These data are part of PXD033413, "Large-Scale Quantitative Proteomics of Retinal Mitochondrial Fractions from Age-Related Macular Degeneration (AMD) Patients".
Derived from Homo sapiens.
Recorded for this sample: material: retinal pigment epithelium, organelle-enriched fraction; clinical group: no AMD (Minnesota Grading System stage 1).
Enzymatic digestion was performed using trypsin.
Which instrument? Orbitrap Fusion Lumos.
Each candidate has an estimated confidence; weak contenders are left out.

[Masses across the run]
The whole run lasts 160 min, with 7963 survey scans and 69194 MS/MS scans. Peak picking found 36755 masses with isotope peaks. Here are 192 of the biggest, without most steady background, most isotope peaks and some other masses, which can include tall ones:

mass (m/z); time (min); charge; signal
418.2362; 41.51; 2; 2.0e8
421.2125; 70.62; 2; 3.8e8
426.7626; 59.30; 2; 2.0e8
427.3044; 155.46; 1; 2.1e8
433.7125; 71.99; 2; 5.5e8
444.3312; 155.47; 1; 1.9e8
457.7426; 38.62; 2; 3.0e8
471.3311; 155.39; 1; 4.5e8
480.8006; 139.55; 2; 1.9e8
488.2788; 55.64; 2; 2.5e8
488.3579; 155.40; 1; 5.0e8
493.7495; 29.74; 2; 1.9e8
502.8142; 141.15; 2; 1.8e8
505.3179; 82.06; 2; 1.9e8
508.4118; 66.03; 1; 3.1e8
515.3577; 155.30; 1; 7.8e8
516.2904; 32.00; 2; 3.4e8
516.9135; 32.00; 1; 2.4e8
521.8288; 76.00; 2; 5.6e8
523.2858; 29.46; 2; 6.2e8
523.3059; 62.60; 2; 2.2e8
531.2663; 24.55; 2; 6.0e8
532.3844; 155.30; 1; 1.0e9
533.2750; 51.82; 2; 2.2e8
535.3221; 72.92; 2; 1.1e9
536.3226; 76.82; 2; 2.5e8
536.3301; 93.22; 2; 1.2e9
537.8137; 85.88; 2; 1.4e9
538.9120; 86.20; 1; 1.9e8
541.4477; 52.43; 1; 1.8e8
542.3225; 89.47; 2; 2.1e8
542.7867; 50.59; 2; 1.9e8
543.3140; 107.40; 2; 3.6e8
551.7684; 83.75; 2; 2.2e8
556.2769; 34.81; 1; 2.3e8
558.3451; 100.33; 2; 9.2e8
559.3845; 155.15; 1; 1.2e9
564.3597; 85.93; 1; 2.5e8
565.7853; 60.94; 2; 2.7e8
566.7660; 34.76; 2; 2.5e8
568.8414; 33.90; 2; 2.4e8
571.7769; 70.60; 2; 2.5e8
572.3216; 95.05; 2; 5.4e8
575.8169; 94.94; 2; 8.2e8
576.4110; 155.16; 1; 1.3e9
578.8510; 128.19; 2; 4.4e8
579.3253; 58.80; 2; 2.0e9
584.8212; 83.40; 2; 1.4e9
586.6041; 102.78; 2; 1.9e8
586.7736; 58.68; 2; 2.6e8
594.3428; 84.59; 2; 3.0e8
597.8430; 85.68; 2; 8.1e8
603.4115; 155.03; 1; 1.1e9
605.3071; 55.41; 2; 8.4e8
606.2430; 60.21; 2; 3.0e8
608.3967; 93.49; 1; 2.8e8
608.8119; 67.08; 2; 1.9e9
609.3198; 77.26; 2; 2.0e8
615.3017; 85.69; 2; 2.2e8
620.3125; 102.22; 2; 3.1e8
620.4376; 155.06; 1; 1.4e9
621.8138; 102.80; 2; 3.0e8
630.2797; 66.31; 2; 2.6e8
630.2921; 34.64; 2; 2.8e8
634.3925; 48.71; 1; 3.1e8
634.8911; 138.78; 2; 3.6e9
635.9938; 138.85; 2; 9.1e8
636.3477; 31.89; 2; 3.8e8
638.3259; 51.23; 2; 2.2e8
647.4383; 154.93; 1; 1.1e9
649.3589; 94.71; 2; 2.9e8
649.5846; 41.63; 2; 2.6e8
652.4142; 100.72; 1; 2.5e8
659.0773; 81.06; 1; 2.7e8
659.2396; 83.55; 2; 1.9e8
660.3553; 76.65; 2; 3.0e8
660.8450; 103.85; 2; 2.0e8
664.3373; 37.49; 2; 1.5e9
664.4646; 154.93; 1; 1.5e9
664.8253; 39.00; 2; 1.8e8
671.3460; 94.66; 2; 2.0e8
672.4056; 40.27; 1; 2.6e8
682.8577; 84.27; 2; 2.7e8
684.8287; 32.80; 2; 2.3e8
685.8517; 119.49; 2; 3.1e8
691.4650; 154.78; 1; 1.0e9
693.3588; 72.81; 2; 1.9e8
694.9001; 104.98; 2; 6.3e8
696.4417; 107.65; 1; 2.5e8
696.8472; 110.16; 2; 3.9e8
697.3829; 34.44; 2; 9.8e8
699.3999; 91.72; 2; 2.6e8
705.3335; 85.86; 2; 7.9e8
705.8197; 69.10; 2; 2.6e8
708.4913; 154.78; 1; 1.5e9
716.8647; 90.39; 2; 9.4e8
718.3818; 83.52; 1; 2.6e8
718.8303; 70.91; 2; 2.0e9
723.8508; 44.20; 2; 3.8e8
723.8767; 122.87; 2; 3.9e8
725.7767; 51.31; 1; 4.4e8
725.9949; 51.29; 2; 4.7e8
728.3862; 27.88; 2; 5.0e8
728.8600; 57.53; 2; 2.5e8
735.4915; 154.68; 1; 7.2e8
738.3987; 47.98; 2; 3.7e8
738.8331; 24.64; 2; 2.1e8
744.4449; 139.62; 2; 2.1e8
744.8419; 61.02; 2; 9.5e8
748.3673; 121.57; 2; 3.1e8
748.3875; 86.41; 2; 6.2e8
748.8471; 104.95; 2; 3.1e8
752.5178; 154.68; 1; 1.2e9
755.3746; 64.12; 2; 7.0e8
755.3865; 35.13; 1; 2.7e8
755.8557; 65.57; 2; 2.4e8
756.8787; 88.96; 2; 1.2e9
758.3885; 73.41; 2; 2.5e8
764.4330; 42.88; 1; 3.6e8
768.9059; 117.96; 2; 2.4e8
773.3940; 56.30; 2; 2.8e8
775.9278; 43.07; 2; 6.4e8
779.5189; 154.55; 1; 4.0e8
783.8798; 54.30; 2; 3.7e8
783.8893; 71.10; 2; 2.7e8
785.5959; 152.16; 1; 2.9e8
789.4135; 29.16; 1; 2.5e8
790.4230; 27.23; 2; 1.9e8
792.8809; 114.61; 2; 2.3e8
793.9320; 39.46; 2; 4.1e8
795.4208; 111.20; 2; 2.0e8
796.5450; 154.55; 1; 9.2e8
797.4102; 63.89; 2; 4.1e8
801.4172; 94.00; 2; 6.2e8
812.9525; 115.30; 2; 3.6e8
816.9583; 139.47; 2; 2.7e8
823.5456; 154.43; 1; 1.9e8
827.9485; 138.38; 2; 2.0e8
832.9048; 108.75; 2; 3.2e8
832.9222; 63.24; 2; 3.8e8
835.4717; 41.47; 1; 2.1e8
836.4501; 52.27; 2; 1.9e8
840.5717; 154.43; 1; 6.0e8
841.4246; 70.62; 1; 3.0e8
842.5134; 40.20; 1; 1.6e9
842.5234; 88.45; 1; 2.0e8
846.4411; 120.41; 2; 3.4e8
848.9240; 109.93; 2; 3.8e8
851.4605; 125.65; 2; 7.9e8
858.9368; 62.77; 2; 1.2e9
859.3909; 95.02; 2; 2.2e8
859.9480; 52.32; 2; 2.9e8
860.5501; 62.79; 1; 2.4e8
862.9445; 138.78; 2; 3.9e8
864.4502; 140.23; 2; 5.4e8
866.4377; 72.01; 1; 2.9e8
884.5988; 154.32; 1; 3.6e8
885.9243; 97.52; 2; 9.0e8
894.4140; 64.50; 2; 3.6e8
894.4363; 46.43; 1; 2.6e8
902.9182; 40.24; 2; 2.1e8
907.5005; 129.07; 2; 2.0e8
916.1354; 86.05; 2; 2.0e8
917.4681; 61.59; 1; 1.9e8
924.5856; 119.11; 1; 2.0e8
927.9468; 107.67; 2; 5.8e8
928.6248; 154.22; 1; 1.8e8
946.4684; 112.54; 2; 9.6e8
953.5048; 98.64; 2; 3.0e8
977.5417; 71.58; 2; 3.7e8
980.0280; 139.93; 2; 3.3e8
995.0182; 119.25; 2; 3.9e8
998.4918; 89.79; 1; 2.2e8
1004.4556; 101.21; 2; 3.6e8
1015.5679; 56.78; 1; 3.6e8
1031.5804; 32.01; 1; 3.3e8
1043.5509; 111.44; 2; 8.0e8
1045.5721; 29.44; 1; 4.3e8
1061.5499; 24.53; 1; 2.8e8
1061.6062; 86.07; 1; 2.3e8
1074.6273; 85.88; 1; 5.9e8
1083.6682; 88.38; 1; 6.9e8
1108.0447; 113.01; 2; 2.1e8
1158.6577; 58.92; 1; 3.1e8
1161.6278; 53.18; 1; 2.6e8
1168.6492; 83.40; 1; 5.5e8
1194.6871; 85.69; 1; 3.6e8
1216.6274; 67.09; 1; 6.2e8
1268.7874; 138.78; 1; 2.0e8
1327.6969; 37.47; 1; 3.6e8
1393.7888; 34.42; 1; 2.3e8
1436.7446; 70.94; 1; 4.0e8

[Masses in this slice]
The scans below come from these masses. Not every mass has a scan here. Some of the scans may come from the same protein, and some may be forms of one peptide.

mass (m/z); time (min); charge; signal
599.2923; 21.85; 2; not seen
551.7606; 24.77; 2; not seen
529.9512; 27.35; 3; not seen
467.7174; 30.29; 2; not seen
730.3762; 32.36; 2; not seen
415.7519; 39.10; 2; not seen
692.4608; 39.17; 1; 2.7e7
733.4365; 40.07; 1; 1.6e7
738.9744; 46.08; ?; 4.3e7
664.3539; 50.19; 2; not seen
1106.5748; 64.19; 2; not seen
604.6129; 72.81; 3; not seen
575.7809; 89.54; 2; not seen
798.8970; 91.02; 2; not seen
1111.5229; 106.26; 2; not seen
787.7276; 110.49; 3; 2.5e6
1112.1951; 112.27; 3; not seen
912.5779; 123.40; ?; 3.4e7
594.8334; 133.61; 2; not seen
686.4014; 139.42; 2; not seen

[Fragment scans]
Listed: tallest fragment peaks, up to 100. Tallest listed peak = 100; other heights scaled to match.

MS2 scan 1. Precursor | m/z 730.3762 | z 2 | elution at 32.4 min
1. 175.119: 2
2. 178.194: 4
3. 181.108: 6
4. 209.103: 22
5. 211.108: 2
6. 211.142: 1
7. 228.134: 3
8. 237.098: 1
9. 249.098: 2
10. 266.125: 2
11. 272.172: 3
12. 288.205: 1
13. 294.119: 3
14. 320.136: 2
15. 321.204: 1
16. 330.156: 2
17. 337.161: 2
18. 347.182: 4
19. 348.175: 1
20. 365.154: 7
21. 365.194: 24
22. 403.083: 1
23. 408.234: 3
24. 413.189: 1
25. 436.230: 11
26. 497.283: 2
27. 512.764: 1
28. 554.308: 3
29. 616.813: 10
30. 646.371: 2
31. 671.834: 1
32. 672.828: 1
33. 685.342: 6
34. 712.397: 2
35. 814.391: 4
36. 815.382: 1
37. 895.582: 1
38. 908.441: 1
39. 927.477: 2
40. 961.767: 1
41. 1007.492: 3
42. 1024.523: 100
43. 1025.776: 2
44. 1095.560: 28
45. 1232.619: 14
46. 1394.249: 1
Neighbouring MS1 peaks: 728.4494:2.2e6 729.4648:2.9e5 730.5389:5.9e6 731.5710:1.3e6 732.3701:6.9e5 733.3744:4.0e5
Likeliest peptide: VQHAPLEMGPQPR, probability 0.99
Source protein: S-arrestin (SAG, P10523)
Peak assignments:
175.119 y1+
272.172 y2+
497.283 y4+
554.308 y5+
685.342 y6+
814.391 y7+
927.477 y8+
1024.523 y9+
512.764 y9++
1095.560 y10+
1232.619 y11+
616.813 y11++
228.134 b2+
365.194 b3+
436.230 b4+
646.371 b6+
1007.492 y9-NH3+
671.834 y12-H2O++
211.108 b2-NH3+
347.182 b3-H2O+
408.234 a4+
181.108 int(HA-CO)
209.103 int(HA)
266.125 int(QH)
337.161 int(QHA)

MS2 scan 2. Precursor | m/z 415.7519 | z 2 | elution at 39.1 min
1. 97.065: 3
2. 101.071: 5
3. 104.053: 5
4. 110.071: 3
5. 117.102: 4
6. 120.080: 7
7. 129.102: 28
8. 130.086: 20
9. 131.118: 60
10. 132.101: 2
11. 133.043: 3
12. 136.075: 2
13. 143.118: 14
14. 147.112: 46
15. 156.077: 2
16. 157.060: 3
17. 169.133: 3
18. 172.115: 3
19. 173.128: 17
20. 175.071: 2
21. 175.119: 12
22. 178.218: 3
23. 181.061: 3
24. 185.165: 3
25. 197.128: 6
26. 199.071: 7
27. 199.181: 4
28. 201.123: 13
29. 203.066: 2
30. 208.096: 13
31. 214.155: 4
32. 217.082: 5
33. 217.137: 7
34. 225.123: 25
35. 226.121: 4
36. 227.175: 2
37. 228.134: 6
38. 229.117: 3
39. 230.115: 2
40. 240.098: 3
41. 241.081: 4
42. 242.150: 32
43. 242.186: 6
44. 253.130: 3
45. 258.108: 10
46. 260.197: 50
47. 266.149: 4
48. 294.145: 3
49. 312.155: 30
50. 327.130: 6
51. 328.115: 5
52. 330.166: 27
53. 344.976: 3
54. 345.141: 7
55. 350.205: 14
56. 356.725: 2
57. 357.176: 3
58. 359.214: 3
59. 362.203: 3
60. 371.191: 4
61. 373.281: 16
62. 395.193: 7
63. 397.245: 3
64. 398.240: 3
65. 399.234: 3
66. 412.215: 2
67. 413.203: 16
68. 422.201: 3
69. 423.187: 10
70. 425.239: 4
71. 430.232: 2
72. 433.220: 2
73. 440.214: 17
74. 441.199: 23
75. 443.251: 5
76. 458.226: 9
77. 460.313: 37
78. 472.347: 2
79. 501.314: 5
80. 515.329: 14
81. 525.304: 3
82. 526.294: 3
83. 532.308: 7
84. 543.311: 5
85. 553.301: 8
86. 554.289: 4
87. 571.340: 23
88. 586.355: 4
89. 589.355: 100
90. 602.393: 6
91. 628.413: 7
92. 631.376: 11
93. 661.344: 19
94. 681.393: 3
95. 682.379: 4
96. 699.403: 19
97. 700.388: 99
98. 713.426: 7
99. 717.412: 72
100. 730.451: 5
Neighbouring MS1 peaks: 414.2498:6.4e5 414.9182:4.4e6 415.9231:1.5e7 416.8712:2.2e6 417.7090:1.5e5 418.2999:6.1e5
Likeliest peptide: LQESLLK, probability 0.85; LQESLIK, probability 0.15
The sequence fits with Ile and with Leu.
Source protein: S-arrestin (SAG, P10523) (or a close relative)
Peak assignments (first sequence):
147.112 y1+
260.197 y2+
373.281 y3+
460.313 y4+
589.355 y5+
717.412 y6+
359.214 y6++
242.150 b2+
371.191 b3+
458.226 b4+
129.102 y1-H2O+
130.086 y1-NH3+
242.186 y2-H2O+
571.340 y5-H2O+
699.403 y6-H2O+
700.388 y6-NH3+
350.205 y6-H2O++
225.123 b2-NH3+
440.214 b4-H2O+
441.199 b4-NH3+
553.301 b5-H2O+
214.155 a2+
430.232 a4+
173.128 int(SL-CO)
199.071 int(ES-H2O)
199.181 int(LL-CO)
201.123 int(SL)
217.082 int(ES)
227.175 int(LL)
230.115 int(QE-CO)
240.098 int(QE-H2O)
258.108 int(QE)
312.155 int(ESL-H2O)
327.130 int(QES-H2O)
330.166 int(ESL)
345.141 int(QES)
443.251 int(ESLL)
101.071 immonium Q

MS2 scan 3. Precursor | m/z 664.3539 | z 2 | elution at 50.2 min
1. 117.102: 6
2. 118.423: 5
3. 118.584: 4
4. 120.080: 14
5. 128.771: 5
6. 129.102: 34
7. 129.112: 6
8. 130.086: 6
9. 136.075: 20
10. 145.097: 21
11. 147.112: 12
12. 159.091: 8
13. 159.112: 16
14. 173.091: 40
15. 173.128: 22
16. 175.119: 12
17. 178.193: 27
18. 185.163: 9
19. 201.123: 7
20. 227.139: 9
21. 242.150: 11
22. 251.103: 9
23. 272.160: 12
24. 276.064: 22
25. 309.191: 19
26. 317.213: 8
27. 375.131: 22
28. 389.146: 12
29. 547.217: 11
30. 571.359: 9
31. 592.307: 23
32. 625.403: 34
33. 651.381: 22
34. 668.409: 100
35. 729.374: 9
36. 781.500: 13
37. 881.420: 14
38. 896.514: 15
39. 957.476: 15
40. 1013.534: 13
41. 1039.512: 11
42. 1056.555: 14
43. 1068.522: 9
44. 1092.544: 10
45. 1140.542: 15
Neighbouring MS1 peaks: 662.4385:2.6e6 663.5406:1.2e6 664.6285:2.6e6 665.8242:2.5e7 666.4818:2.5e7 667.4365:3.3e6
Likeliest peptide: TAVC(cam)DIPPR(cit)GLK, probability 0.90
Source protein: Tubulin beta-4B chain (TUBB4B, P68371) (or a close relative)
Peak assignments:
147.112 y1+
317.213 y3+
571.359 y5+
668.409 y6+
781.500 y7+
896.514 y8+
1056.555 y9+
173.091 b2+
272.160 b3+
547.217 b5+
1068.522 b10+
129.102 y1-H2O+
130.086 y1-NH3+
651.381 y6-NH3+
1039.512 y9-NH3+
145.097 a2+
276.064 int(C(cam)D)
375.131 int(VC(cam)D)
389.146 int(C(cam)DI)

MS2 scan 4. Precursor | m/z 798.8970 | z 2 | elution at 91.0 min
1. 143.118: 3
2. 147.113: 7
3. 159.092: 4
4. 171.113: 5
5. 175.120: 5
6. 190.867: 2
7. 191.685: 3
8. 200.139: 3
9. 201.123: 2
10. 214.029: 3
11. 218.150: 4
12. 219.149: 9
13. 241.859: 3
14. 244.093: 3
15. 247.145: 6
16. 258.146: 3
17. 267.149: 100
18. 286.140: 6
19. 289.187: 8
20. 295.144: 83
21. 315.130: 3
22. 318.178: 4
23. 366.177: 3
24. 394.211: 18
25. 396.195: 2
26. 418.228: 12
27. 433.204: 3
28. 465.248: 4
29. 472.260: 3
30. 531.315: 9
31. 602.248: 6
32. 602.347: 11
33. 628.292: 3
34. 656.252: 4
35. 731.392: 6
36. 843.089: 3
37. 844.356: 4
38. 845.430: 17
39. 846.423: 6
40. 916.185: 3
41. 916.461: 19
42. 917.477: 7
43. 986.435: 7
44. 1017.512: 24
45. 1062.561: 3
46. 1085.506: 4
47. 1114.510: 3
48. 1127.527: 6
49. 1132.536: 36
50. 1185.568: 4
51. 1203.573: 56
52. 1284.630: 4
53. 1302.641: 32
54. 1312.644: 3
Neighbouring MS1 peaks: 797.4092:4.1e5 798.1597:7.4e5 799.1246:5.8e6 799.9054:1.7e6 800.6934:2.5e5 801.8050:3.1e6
Likeliest peptide: FFVADTANEALEAAK, probability 0.99
Source protein: Succinate--CoA ligase [GDP-forming] subunit beta, mitochondrial (SUCLG2, Q96I99)
Peak assignments:
147.113 y1+
218.150 y2+
289.187 y3+
418.228 y4+
531.315 y5+
602.347 y6+
731.392 y7+
845.430 y8+
916.461 y9+
1017.512 y10+
1132.536 y11+
1203.573 y12+
1302.641 y13+
295.144 b2+
394.211 b3+
465.248 b4+
200.139 y2-H2O+
201.123 y2-NH3+
1185.568 y12-H2O+
1284.630 y13-H2O+
267.149 a2+
143.118 int(VA-CO)
171.113 int(VA)
219.149 int(FV-CO)
244.093 int(NE)
247.145 int(FV)
286.140 int(VAD)
315.130 int(ANE)
318.178 int(FVA)
433.204 int(FVAD)

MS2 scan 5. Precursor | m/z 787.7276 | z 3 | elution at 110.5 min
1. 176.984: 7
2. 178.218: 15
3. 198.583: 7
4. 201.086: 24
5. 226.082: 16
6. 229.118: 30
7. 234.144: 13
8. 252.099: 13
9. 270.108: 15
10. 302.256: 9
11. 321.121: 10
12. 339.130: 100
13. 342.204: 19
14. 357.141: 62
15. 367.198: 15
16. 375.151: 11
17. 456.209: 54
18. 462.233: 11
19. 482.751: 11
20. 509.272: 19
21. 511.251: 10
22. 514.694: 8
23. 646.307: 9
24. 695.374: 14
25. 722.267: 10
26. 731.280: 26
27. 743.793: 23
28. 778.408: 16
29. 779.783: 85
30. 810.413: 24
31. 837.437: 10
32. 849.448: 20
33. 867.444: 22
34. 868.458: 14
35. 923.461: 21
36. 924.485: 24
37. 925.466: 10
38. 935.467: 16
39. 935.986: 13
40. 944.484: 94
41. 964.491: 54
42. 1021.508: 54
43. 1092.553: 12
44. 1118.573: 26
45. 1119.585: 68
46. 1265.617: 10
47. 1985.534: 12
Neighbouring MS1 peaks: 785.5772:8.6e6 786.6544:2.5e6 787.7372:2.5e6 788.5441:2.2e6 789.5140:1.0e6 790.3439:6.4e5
Likeliest peptide: (ac)-ASSSVPPATVSAATAGPGPGFGFASK, probability 0.90
Source protein: Phosphatidylinositol 5-phosphate 4-kinase type-2 gamma (PIP4K2C, Q8TBX8)
Peak assignments:
234.144 y2+
509.272 y5+
810.413 y8+
867.444 y9+
964.491 y10+
482.751 y10++
1021.508 y11+
511.251 y11++
1092.553 y12+
944.484 y21++
201.086 b2+
375.151 b4+
935.467 y21-H2O++
935.986 y21-NH3++
270.108 b3-H2O+
357.141 b4-H2O+
456.209 b5-H2O+
367.198 int(PPAT)

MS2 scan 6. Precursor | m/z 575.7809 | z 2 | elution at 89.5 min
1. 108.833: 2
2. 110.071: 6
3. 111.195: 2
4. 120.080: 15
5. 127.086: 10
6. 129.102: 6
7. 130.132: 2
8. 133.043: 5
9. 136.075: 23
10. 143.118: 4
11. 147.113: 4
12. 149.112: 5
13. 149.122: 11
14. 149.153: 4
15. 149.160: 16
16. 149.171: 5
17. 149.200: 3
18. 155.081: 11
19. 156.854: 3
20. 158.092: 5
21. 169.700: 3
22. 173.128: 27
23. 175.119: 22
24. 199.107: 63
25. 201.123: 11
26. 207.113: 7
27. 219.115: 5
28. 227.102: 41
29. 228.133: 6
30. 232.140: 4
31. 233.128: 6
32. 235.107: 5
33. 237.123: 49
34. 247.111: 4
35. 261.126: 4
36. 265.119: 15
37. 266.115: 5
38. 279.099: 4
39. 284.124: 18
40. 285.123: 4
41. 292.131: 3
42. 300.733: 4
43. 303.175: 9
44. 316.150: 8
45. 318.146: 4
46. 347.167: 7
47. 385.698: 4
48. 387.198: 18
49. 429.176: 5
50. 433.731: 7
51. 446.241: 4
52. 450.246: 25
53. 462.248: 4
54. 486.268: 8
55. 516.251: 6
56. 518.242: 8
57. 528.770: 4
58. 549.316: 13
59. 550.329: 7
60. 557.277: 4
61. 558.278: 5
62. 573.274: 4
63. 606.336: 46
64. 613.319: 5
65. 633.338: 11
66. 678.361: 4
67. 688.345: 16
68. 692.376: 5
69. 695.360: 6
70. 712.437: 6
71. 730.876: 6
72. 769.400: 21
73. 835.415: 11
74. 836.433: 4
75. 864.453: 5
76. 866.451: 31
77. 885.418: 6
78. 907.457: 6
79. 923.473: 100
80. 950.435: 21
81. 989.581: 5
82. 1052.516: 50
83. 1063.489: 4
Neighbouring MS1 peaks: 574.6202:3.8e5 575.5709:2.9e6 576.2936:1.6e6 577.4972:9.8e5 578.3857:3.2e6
Likeliest peptide: SLDFGIMPDR, probability 0.99
Source protein: UV radiation resistance-associated gene protein (UVRAG, Q9P2Y5)
Peak assignments:
175.119 y1+
387.198 y3+
518.242 y4+
688.345 y6+
835.415 y7+
950.435 y8+
201.123 b2+
316.150 b3+
158.092 y1-NH3+
613.319 y5-H2O+
173.128 a2+
120.080 immonium F

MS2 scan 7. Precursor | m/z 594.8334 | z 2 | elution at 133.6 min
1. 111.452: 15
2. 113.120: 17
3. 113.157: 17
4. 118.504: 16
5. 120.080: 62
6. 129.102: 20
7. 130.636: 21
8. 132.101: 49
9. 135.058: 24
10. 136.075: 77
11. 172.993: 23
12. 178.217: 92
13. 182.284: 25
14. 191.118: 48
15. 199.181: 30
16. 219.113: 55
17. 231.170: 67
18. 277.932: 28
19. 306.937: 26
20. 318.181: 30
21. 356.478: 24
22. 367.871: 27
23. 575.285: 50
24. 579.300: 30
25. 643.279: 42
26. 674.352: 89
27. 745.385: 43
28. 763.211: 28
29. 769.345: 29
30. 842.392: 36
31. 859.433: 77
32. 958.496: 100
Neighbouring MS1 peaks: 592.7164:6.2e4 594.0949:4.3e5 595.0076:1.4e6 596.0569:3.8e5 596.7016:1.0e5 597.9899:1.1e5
Likeliest peptide: AFVEQVANVVL, probability 0.99
Source protein: S-arrestin (SAG, P10523)
Peak assignments:
132.101 y1+
231.170 y2+
219.113 b2+
318.181 b3+
575.285 b5+
674.352 b6+
745.385 b7+
859.433 b8+
958.496 b9+
842.392 b8-NH3+
191.118 a2+
120.080 immonium F

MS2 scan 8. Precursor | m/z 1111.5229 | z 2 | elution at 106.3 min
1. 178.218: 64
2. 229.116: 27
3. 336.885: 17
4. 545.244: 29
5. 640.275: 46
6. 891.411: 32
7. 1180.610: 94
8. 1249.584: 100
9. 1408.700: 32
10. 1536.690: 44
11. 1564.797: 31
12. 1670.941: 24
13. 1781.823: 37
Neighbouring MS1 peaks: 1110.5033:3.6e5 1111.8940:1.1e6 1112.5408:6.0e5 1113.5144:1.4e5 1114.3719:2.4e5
Likeliest peptide: VEVNPFGETPEGQVVC(cam)FDAK, probability 0.60
Source protein: Succinate--CoA ligase [GDP-forming] subunit beta, mitochondrial (SUCLG2, Q96I99), if the peptide is right
Peak assignments:
640.275 y5+
1249.584 y11+
1536.690 y14+
229.116 b2+

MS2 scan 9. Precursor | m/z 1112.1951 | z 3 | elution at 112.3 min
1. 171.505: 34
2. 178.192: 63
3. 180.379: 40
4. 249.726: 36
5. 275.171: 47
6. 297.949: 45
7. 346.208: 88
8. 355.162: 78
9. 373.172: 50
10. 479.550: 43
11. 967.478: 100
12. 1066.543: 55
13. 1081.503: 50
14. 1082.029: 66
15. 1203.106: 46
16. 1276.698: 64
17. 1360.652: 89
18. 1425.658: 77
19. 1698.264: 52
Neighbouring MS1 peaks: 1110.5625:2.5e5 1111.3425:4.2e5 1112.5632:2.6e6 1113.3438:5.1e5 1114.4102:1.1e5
Likeliest peptide: LDGSLETTNEILDSASHDC(cam)PLVTQTYGAAAGK, probability 0.90
Source protein: WD repeat domain phosphoinositide-interacting protein 2 (WIPI2, Q9Y4P8)
Peak assignments:
275.171 y3+
346.208 y4+
967.478 y10+
1066.543 y11+
1276.698 y13+
1081.503 y21++
1360.652 y26++
373.172 b4+
355.162 b4-H2O+

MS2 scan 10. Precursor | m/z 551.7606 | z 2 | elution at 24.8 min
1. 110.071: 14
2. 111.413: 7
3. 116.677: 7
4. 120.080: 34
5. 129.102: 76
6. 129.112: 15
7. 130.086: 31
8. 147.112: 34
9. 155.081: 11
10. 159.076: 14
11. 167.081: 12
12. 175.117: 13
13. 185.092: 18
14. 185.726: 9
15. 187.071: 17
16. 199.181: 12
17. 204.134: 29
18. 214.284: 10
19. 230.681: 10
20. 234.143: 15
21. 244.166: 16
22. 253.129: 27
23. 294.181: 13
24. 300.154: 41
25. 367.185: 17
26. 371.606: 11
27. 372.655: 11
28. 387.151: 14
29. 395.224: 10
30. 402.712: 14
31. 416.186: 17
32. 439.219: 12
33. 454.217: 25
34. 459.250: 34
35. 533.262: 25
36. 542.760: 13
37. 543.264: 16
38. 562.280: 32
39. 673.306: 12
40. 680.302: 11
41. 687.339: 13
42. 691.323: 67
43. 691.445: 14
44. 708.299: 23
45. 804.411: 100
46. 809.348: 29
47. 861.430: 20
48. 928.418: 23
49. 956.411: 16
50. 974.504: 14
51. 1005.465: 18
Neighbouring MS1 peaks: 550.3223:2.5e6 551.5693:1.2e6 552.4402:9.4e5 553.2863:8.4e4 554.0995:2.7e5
Likeliest peptide: RGSDYETFK, probability 0.98
Source protein: All-trans-retinol 13,14-reductase (RETSAT, Q6NUM9)
Peak assignments:
147.112 y1+
294.181 y2+
395.224 y3+
687.339 y5+
416.186 b4+
708.299 b6+
809.348 b7+
956.411 b8+
129.102 y1-H2O+
130.086 y1-NH3+
928.418 y8-H2O+
129.112 a1+
680.302 a6+
542.760 precursor-H2O++
120.080 immonium F
543.264 precursor-H2O++ 13C

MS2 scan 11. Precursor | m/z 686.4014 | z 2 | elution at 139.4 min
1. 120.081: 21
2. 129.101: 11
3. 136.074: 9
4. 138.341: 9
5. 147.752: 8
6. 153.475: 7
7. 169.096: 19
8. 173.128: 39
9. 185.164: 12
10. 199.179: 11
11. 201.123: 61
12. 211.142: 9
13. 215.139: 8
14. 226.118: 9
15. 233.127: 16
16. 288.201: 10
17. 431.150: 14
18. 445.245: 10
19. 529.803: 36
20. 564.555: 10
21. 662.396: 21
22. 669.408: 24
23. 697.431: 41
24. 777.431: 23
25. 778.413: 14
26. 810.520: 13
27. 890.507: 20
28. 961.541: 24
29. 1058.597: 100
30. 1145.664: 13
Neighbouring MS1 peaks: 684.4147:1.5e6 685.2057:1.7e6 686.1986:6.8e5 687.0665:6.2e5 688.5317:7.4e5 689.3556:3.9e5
Likeliest peptide: TVIPALDVFQLR, probability 0.99
Source protein: Membrane-associated phosphatidylinositol transfer protein 2 (PITPNM2, Q9BZ72)
Peak assignments:
288.201 y2+
662.396 y5+
777.431 y6+
890.507 y7+
961.541 y8+
1058.597 y9+
529.803 y9++
201.123 b2+
173.128 a2+
169.096 int(PA)
211.142 int(IP)
120.081 immonium F

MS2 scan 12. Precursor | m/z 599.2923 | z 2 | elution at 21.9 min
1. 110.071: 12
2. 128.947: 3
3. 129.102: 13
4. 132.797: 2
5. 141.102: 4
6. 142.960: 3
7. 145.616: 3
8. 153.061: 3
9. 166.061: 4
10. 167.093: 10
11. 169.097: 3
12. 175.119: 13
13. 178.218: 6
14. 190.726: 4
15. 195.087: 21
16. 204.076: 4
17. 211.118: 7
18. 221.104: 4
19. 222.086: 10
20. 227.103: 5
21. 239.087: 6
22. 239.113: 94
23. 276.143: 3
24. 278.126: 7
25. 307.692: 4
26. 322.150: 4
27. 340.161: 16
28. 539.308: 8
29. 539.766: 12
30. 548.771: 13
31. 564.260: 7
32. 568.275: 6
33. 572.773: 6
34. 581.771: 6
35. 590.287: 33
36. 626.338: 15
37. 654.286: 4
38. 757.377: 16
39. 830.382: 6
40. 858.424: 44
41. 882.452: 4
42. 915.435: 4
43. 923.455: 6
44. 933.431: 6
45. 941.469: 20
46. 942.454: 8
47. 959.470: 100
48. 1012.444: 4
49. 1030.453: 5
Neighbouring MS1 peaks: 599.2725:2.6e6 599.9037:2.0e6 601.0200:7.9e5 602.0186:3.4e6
Likeliest peptide: THTTMSGVAHR, probability 0.99
Source protein: Propionyl-CoA carboxylase beta chain, mitochondrial (PCCB, P05166)
Peak assignments:
175.119 y1+
539.308 y5+
626.338 y6+
757.377 y7+
858.424 y8+
959.470 y9+
548.771 y10++
239.113 b2+
340.161 b3+
941.469 y9-H2O+
942.454 y9-NH3+
539.766 y10-H2O++
221.104 b2-H2O+
322.150 b3-H2O+
211.118 a2+
590.287 precursor-H2O++
110.071 immonium H

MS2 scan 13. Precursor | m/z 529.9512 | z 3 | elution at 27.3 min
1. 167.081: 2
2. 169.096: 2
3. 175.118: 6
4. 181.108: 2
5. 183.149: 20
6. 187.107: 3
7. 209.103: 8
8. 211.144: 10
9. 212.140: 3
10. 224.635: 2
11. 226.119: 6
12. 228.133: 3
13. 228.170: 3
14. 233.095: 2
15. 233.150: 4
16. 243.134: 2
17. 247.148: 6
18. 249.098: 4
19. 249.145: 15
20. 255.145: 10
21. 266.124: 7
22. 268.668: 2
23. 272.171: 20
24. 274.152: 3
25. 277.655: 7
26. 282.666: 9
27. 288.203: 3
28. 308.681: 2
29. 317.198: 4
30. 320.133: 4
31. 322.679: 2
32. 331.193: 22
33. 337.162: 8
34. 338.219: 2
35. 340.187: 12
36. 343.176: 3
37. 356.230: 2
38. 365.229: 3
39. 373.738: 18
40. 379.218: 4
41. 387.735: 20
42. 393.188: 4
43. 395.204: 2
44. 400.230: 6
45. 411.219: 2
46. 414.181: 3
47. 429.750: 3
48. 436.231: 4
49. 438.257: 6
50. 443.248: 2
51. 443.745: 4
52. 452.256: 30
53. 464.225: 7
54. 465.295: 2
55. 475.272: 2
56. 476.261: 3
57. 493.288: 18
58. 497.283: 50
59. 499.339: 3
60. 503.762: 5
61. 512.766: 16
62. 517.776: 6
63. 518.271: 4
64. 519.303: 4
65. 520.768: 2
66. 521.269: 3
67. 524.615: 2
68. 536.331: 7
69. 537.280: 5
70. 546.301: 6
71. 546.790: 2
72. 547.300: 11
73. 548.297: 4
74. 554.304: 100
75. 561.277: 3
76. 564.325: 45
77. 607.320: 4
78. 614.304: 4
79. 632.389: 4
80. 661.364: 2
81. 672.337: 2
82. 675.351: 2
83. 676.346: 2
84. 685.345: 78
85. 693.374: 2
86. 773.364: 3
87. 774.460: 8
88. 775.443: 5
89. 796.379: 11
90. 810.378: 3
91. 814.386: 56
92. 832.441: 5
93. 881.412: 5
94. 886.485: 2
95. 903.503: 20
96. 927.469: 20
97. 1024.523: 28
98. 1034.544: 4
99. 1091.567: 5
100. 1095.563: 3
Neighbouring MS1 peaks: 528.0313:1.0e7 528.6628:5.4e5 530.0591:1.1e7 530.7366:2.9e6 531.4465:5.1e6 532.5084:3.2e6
Relative to scan 1, this peptide measures about 128.09 Da heavier. Shared peaks include that scan's y4+, y5+, y6+, y7+, y8+, y9+, y9++ and y10+. Shifted by that mass: scan 1's b2+ to 356.230 (b3+ here), b3+ to 493.288 (b4+ here), b4+ to 564.325 (b5+ here), b6+ to 774.460 (b7+ here).
Likeliest peptide: KVQHAPLEMGPQPR, probability 0.99
Source protein: S-arrestin (SAG, P10523)
Peak assignments:
175.118 y1+
272.171 y2+
400.230 y3+
497.283 y4+
249.145 y4++
554.304 y5+
277.655 y5++
685.345 y6+
343.176 y6++
814.386 y7+
927.469 y8+
1024.523 y9+
512.766 y9++
1095.563 y10+
228.170 b2+
356.230 b3+
493.288 b4+
247.148 b4++
564.325 b5+
282.666 b5++
331.193 b6++
774.460 b7+
387.735 b7++
903.503 b8+
452.256 b8++
1034.544 b9+
517.776 b9++
1091.567 b10+
255.145 y2-NH3+
537.280 y5-NH3+
796.379 y7-H2O+
503.762 y9-H2O++
211.144 b2-NH3+
338.219 b3-H2O+
476.261 b4-NH3+
547.300 b5-NH3+
274.152 b5-NH3++
322.679 b6-NH3++
379.218 b7-NH3++
886.485 b8-NH3+
443.248 b8-H2O++
443.745 b8-NH3++
465.295 a4+
536.331 a5+
169.096 int(AP)
181.108 int(HA-CO)
209.103 int(HA)
226.119 int(PQ)
228.133 int(VQ)
243.134 int(LE)
266.124 int(QH)
337.162 int(QHA)
340.187 int(PLE)
414.181 int(MGPQ)
436.231 int(VQHA)

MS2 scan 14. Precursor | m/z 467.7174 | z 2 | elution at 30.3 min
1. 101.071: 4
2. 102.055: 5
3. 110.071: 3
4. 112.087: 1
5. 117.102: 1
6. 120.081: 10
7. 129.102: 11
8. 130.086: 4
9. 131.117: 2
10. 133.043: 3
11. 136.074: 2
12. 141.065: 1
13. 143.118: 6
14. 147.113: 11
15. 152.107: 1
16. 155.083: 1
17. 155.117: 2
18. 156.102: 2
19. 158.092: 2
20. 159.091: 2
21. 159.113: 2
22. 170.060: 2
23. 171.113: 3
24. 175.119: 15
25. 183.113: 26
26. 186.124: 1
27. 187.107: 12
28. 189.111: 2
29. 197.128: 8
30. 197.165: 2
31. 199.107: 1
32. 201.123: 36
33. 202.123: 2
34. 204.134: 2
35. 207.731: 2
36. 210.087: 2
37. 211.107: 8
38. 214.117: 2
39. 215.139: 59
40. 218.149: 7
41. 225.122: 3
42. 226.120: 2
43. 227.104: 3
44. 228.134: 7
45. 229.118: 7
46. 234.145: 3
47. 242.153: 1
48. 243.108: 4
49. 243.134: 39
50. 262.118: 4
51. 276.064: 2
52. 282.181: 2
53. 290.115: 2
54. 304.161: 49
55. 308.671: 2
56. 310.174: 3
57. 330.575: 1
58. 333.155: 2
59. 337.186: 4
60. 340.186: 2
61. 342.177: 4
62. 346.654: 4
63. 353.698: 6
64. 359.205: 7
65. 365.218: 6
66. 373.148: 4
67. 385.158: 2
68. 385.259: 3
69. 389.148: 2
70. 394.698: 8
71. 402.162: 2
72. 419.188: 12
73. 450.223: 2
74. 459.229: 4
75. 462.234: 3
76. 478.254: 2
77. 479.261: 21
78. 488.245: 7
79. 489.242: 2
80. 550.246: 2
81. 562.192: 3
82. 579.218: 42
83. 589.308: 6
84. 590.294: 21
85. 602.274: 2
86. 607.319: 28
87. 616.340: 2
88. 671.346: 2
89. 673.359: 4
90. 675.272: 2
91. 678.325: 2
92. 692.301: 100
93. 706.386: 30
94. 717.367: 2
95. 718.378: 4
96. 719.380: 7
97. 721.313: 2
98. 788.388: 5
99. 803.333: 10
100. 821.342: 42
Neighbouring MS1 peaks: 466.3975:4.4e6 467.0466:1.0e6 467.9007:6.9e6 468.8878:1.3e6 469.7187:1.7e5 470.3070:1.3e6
Likeliest peptide: LELC(cam)DER, probability 0.99
Source protein: Cytochrome b-c1 complex subunit 6, mitochondrial (UQCRH, P07919)
Peak assignments:
175.119 y1+
304.161 y2+
419.188 y3+
579.218 y4+
290.115 y4++
692.301 y5+
346.654 y5++
821.342 y6+
243.134 b2+
158.092 y1-NH3+
402.162 y3-NH3+
562.192 y4-NH3+
675.272 y5-NH3+
803.333 y6-H2O+
225.122 b2-H2O+
215.139 a2+
276.064 int(C(cam)D)
389.148 int(LC(cam)D)
102.055 immonium E
112.087 immonium R-NH3
133.043 immonium C(cam)

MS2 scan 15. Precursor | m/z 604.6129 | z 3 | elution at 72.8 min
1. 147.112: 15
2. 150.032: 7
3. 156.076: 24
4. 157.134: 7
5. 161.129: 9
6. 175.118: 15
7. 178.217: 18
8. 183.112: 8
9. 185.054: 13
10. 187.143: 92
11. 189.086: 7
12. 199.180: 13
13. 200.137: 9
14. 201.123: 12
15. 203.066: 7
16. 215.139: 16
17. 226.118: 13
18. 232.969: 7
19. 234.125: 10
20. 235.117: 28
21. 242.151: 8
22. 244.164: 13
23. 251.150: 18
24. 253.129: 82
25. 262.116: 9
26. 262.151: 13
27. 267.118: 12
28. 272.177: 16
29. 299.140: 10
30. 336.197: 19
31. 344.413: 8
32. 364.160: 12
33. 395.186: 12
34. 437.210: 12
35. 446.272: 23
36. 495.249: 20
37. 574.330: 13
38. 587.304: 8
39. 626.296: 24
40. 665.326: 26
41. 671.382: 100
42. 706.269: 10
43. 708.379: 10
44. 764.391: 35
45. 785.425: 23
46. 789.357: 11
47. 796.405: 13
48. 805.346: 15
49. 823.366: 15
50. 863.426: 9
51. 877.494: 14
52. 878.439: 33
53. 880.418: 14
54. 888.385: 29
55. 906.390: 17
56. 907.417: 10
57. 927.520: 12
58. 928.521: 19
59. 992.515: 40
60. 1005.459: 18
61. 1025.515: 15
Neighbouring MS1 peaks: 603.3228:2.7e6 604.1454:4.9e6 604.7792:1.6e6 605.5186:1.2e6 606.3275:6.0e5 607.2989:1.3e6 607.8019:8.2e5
Likeliest peptide: ESDSPHAVTVYMLEPH, probability 0.90
Source protein: Endoplasmic reticulum lectin 1 (ERLEC1, Q96DZ1)
Peak assignments:
156.076 y1+
253.129 y2+
495.249 y4+
626.296 y5+
789.357 y6+
395.186 y6++
823.366 b8+
235.117 y2-H2O+
364.160 y3-H2O+
706.269 b7-H2O+
805.346 b8-H2O+
906.390 b9-H2O+
1005.459 b10-H2O+
189.086 a2+

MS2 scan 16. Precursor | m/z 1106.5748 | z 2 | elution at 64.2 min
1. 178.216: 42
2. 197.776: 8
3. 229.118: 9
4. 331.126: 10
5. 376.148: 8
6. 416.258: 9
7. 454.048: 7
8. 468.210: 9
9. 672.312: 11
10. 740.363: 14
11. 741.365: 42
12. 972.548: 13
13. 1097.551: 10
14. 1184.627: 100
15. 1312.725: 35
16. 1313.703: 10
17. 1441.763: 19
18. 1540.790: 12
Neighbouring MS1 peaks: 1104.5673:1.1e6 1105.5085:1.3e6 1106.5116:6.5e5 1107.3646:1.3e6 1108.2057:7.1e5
Likeliest peptide: VSQDLEVEKPDASPTSLQLR, probability 0.90
Source protein: SAM and SH3 domain-containing protein 1 (SASH1, O94885)
Peak assignments:
416.258 y3+
972.548 y9+
1184.627 y11+
1312.725 y12+
1441.763 y13+
672.312 b6+
229.118 int(DL)
331.126 int(SQD)
468.210 int(PDASP)

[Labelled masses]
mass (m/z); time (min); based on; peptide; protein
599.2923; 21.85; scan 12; THTTMSGVAHR; PCCB
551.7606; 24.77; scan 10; RGSDYETFK; RETSAT
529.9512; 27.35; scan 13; KVQHAPLEMGPQPR; SAG
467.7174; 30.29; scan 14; LELC(cam)DER; UQCRH
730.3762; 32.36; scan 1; VQHAPLEMGPQPR; SAG
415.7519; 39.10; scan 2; LQESLLK; SAG (or a close relative)
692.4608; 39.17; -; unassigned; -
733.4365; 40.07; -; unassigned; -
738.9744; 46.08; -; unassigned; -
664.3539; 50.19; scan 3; TAVC(cam)DIPPR(cit)GLK; TUBB4B (or a close relative)
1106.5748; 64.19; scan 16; VSQDLEVEKPDASPTSLQLR; SASH1
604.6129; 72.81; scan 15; ESDSPHAVTVYMLEPH; ERLEC1
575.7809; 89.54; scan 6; SLDFGIMPDR; UVRAG
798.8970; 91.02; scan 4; FFVADTANEALEAAK; SUCLG2
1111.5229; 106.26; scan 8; VEVNPFGETPEGQVVC(cam)FDAK (uncertain); SUCLG2, if the peptide is right
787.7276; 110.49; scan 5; (ac)-ASSSVPPATVSAATAGPGPGFGFASK; PIP4K2C
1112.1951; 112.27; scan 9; LDGSLETTNEILDSASHDC(cam)PLVTQTYGAAAGK; WIPI2
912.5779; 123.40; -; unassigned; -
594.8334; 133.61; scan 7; AFVEQVANVVL; SAG
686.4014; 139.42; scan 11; TVIPALDVFQLR; PITPNM2

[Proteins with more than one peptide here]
- Scans 1, 2, 7 and 13: 4 peptides of S-arrestin (SAG, P10523). These scans cover residues 107-113, 180-193 and 243-253 of its 405 residues. 1 of the peptides could also come from a close relative.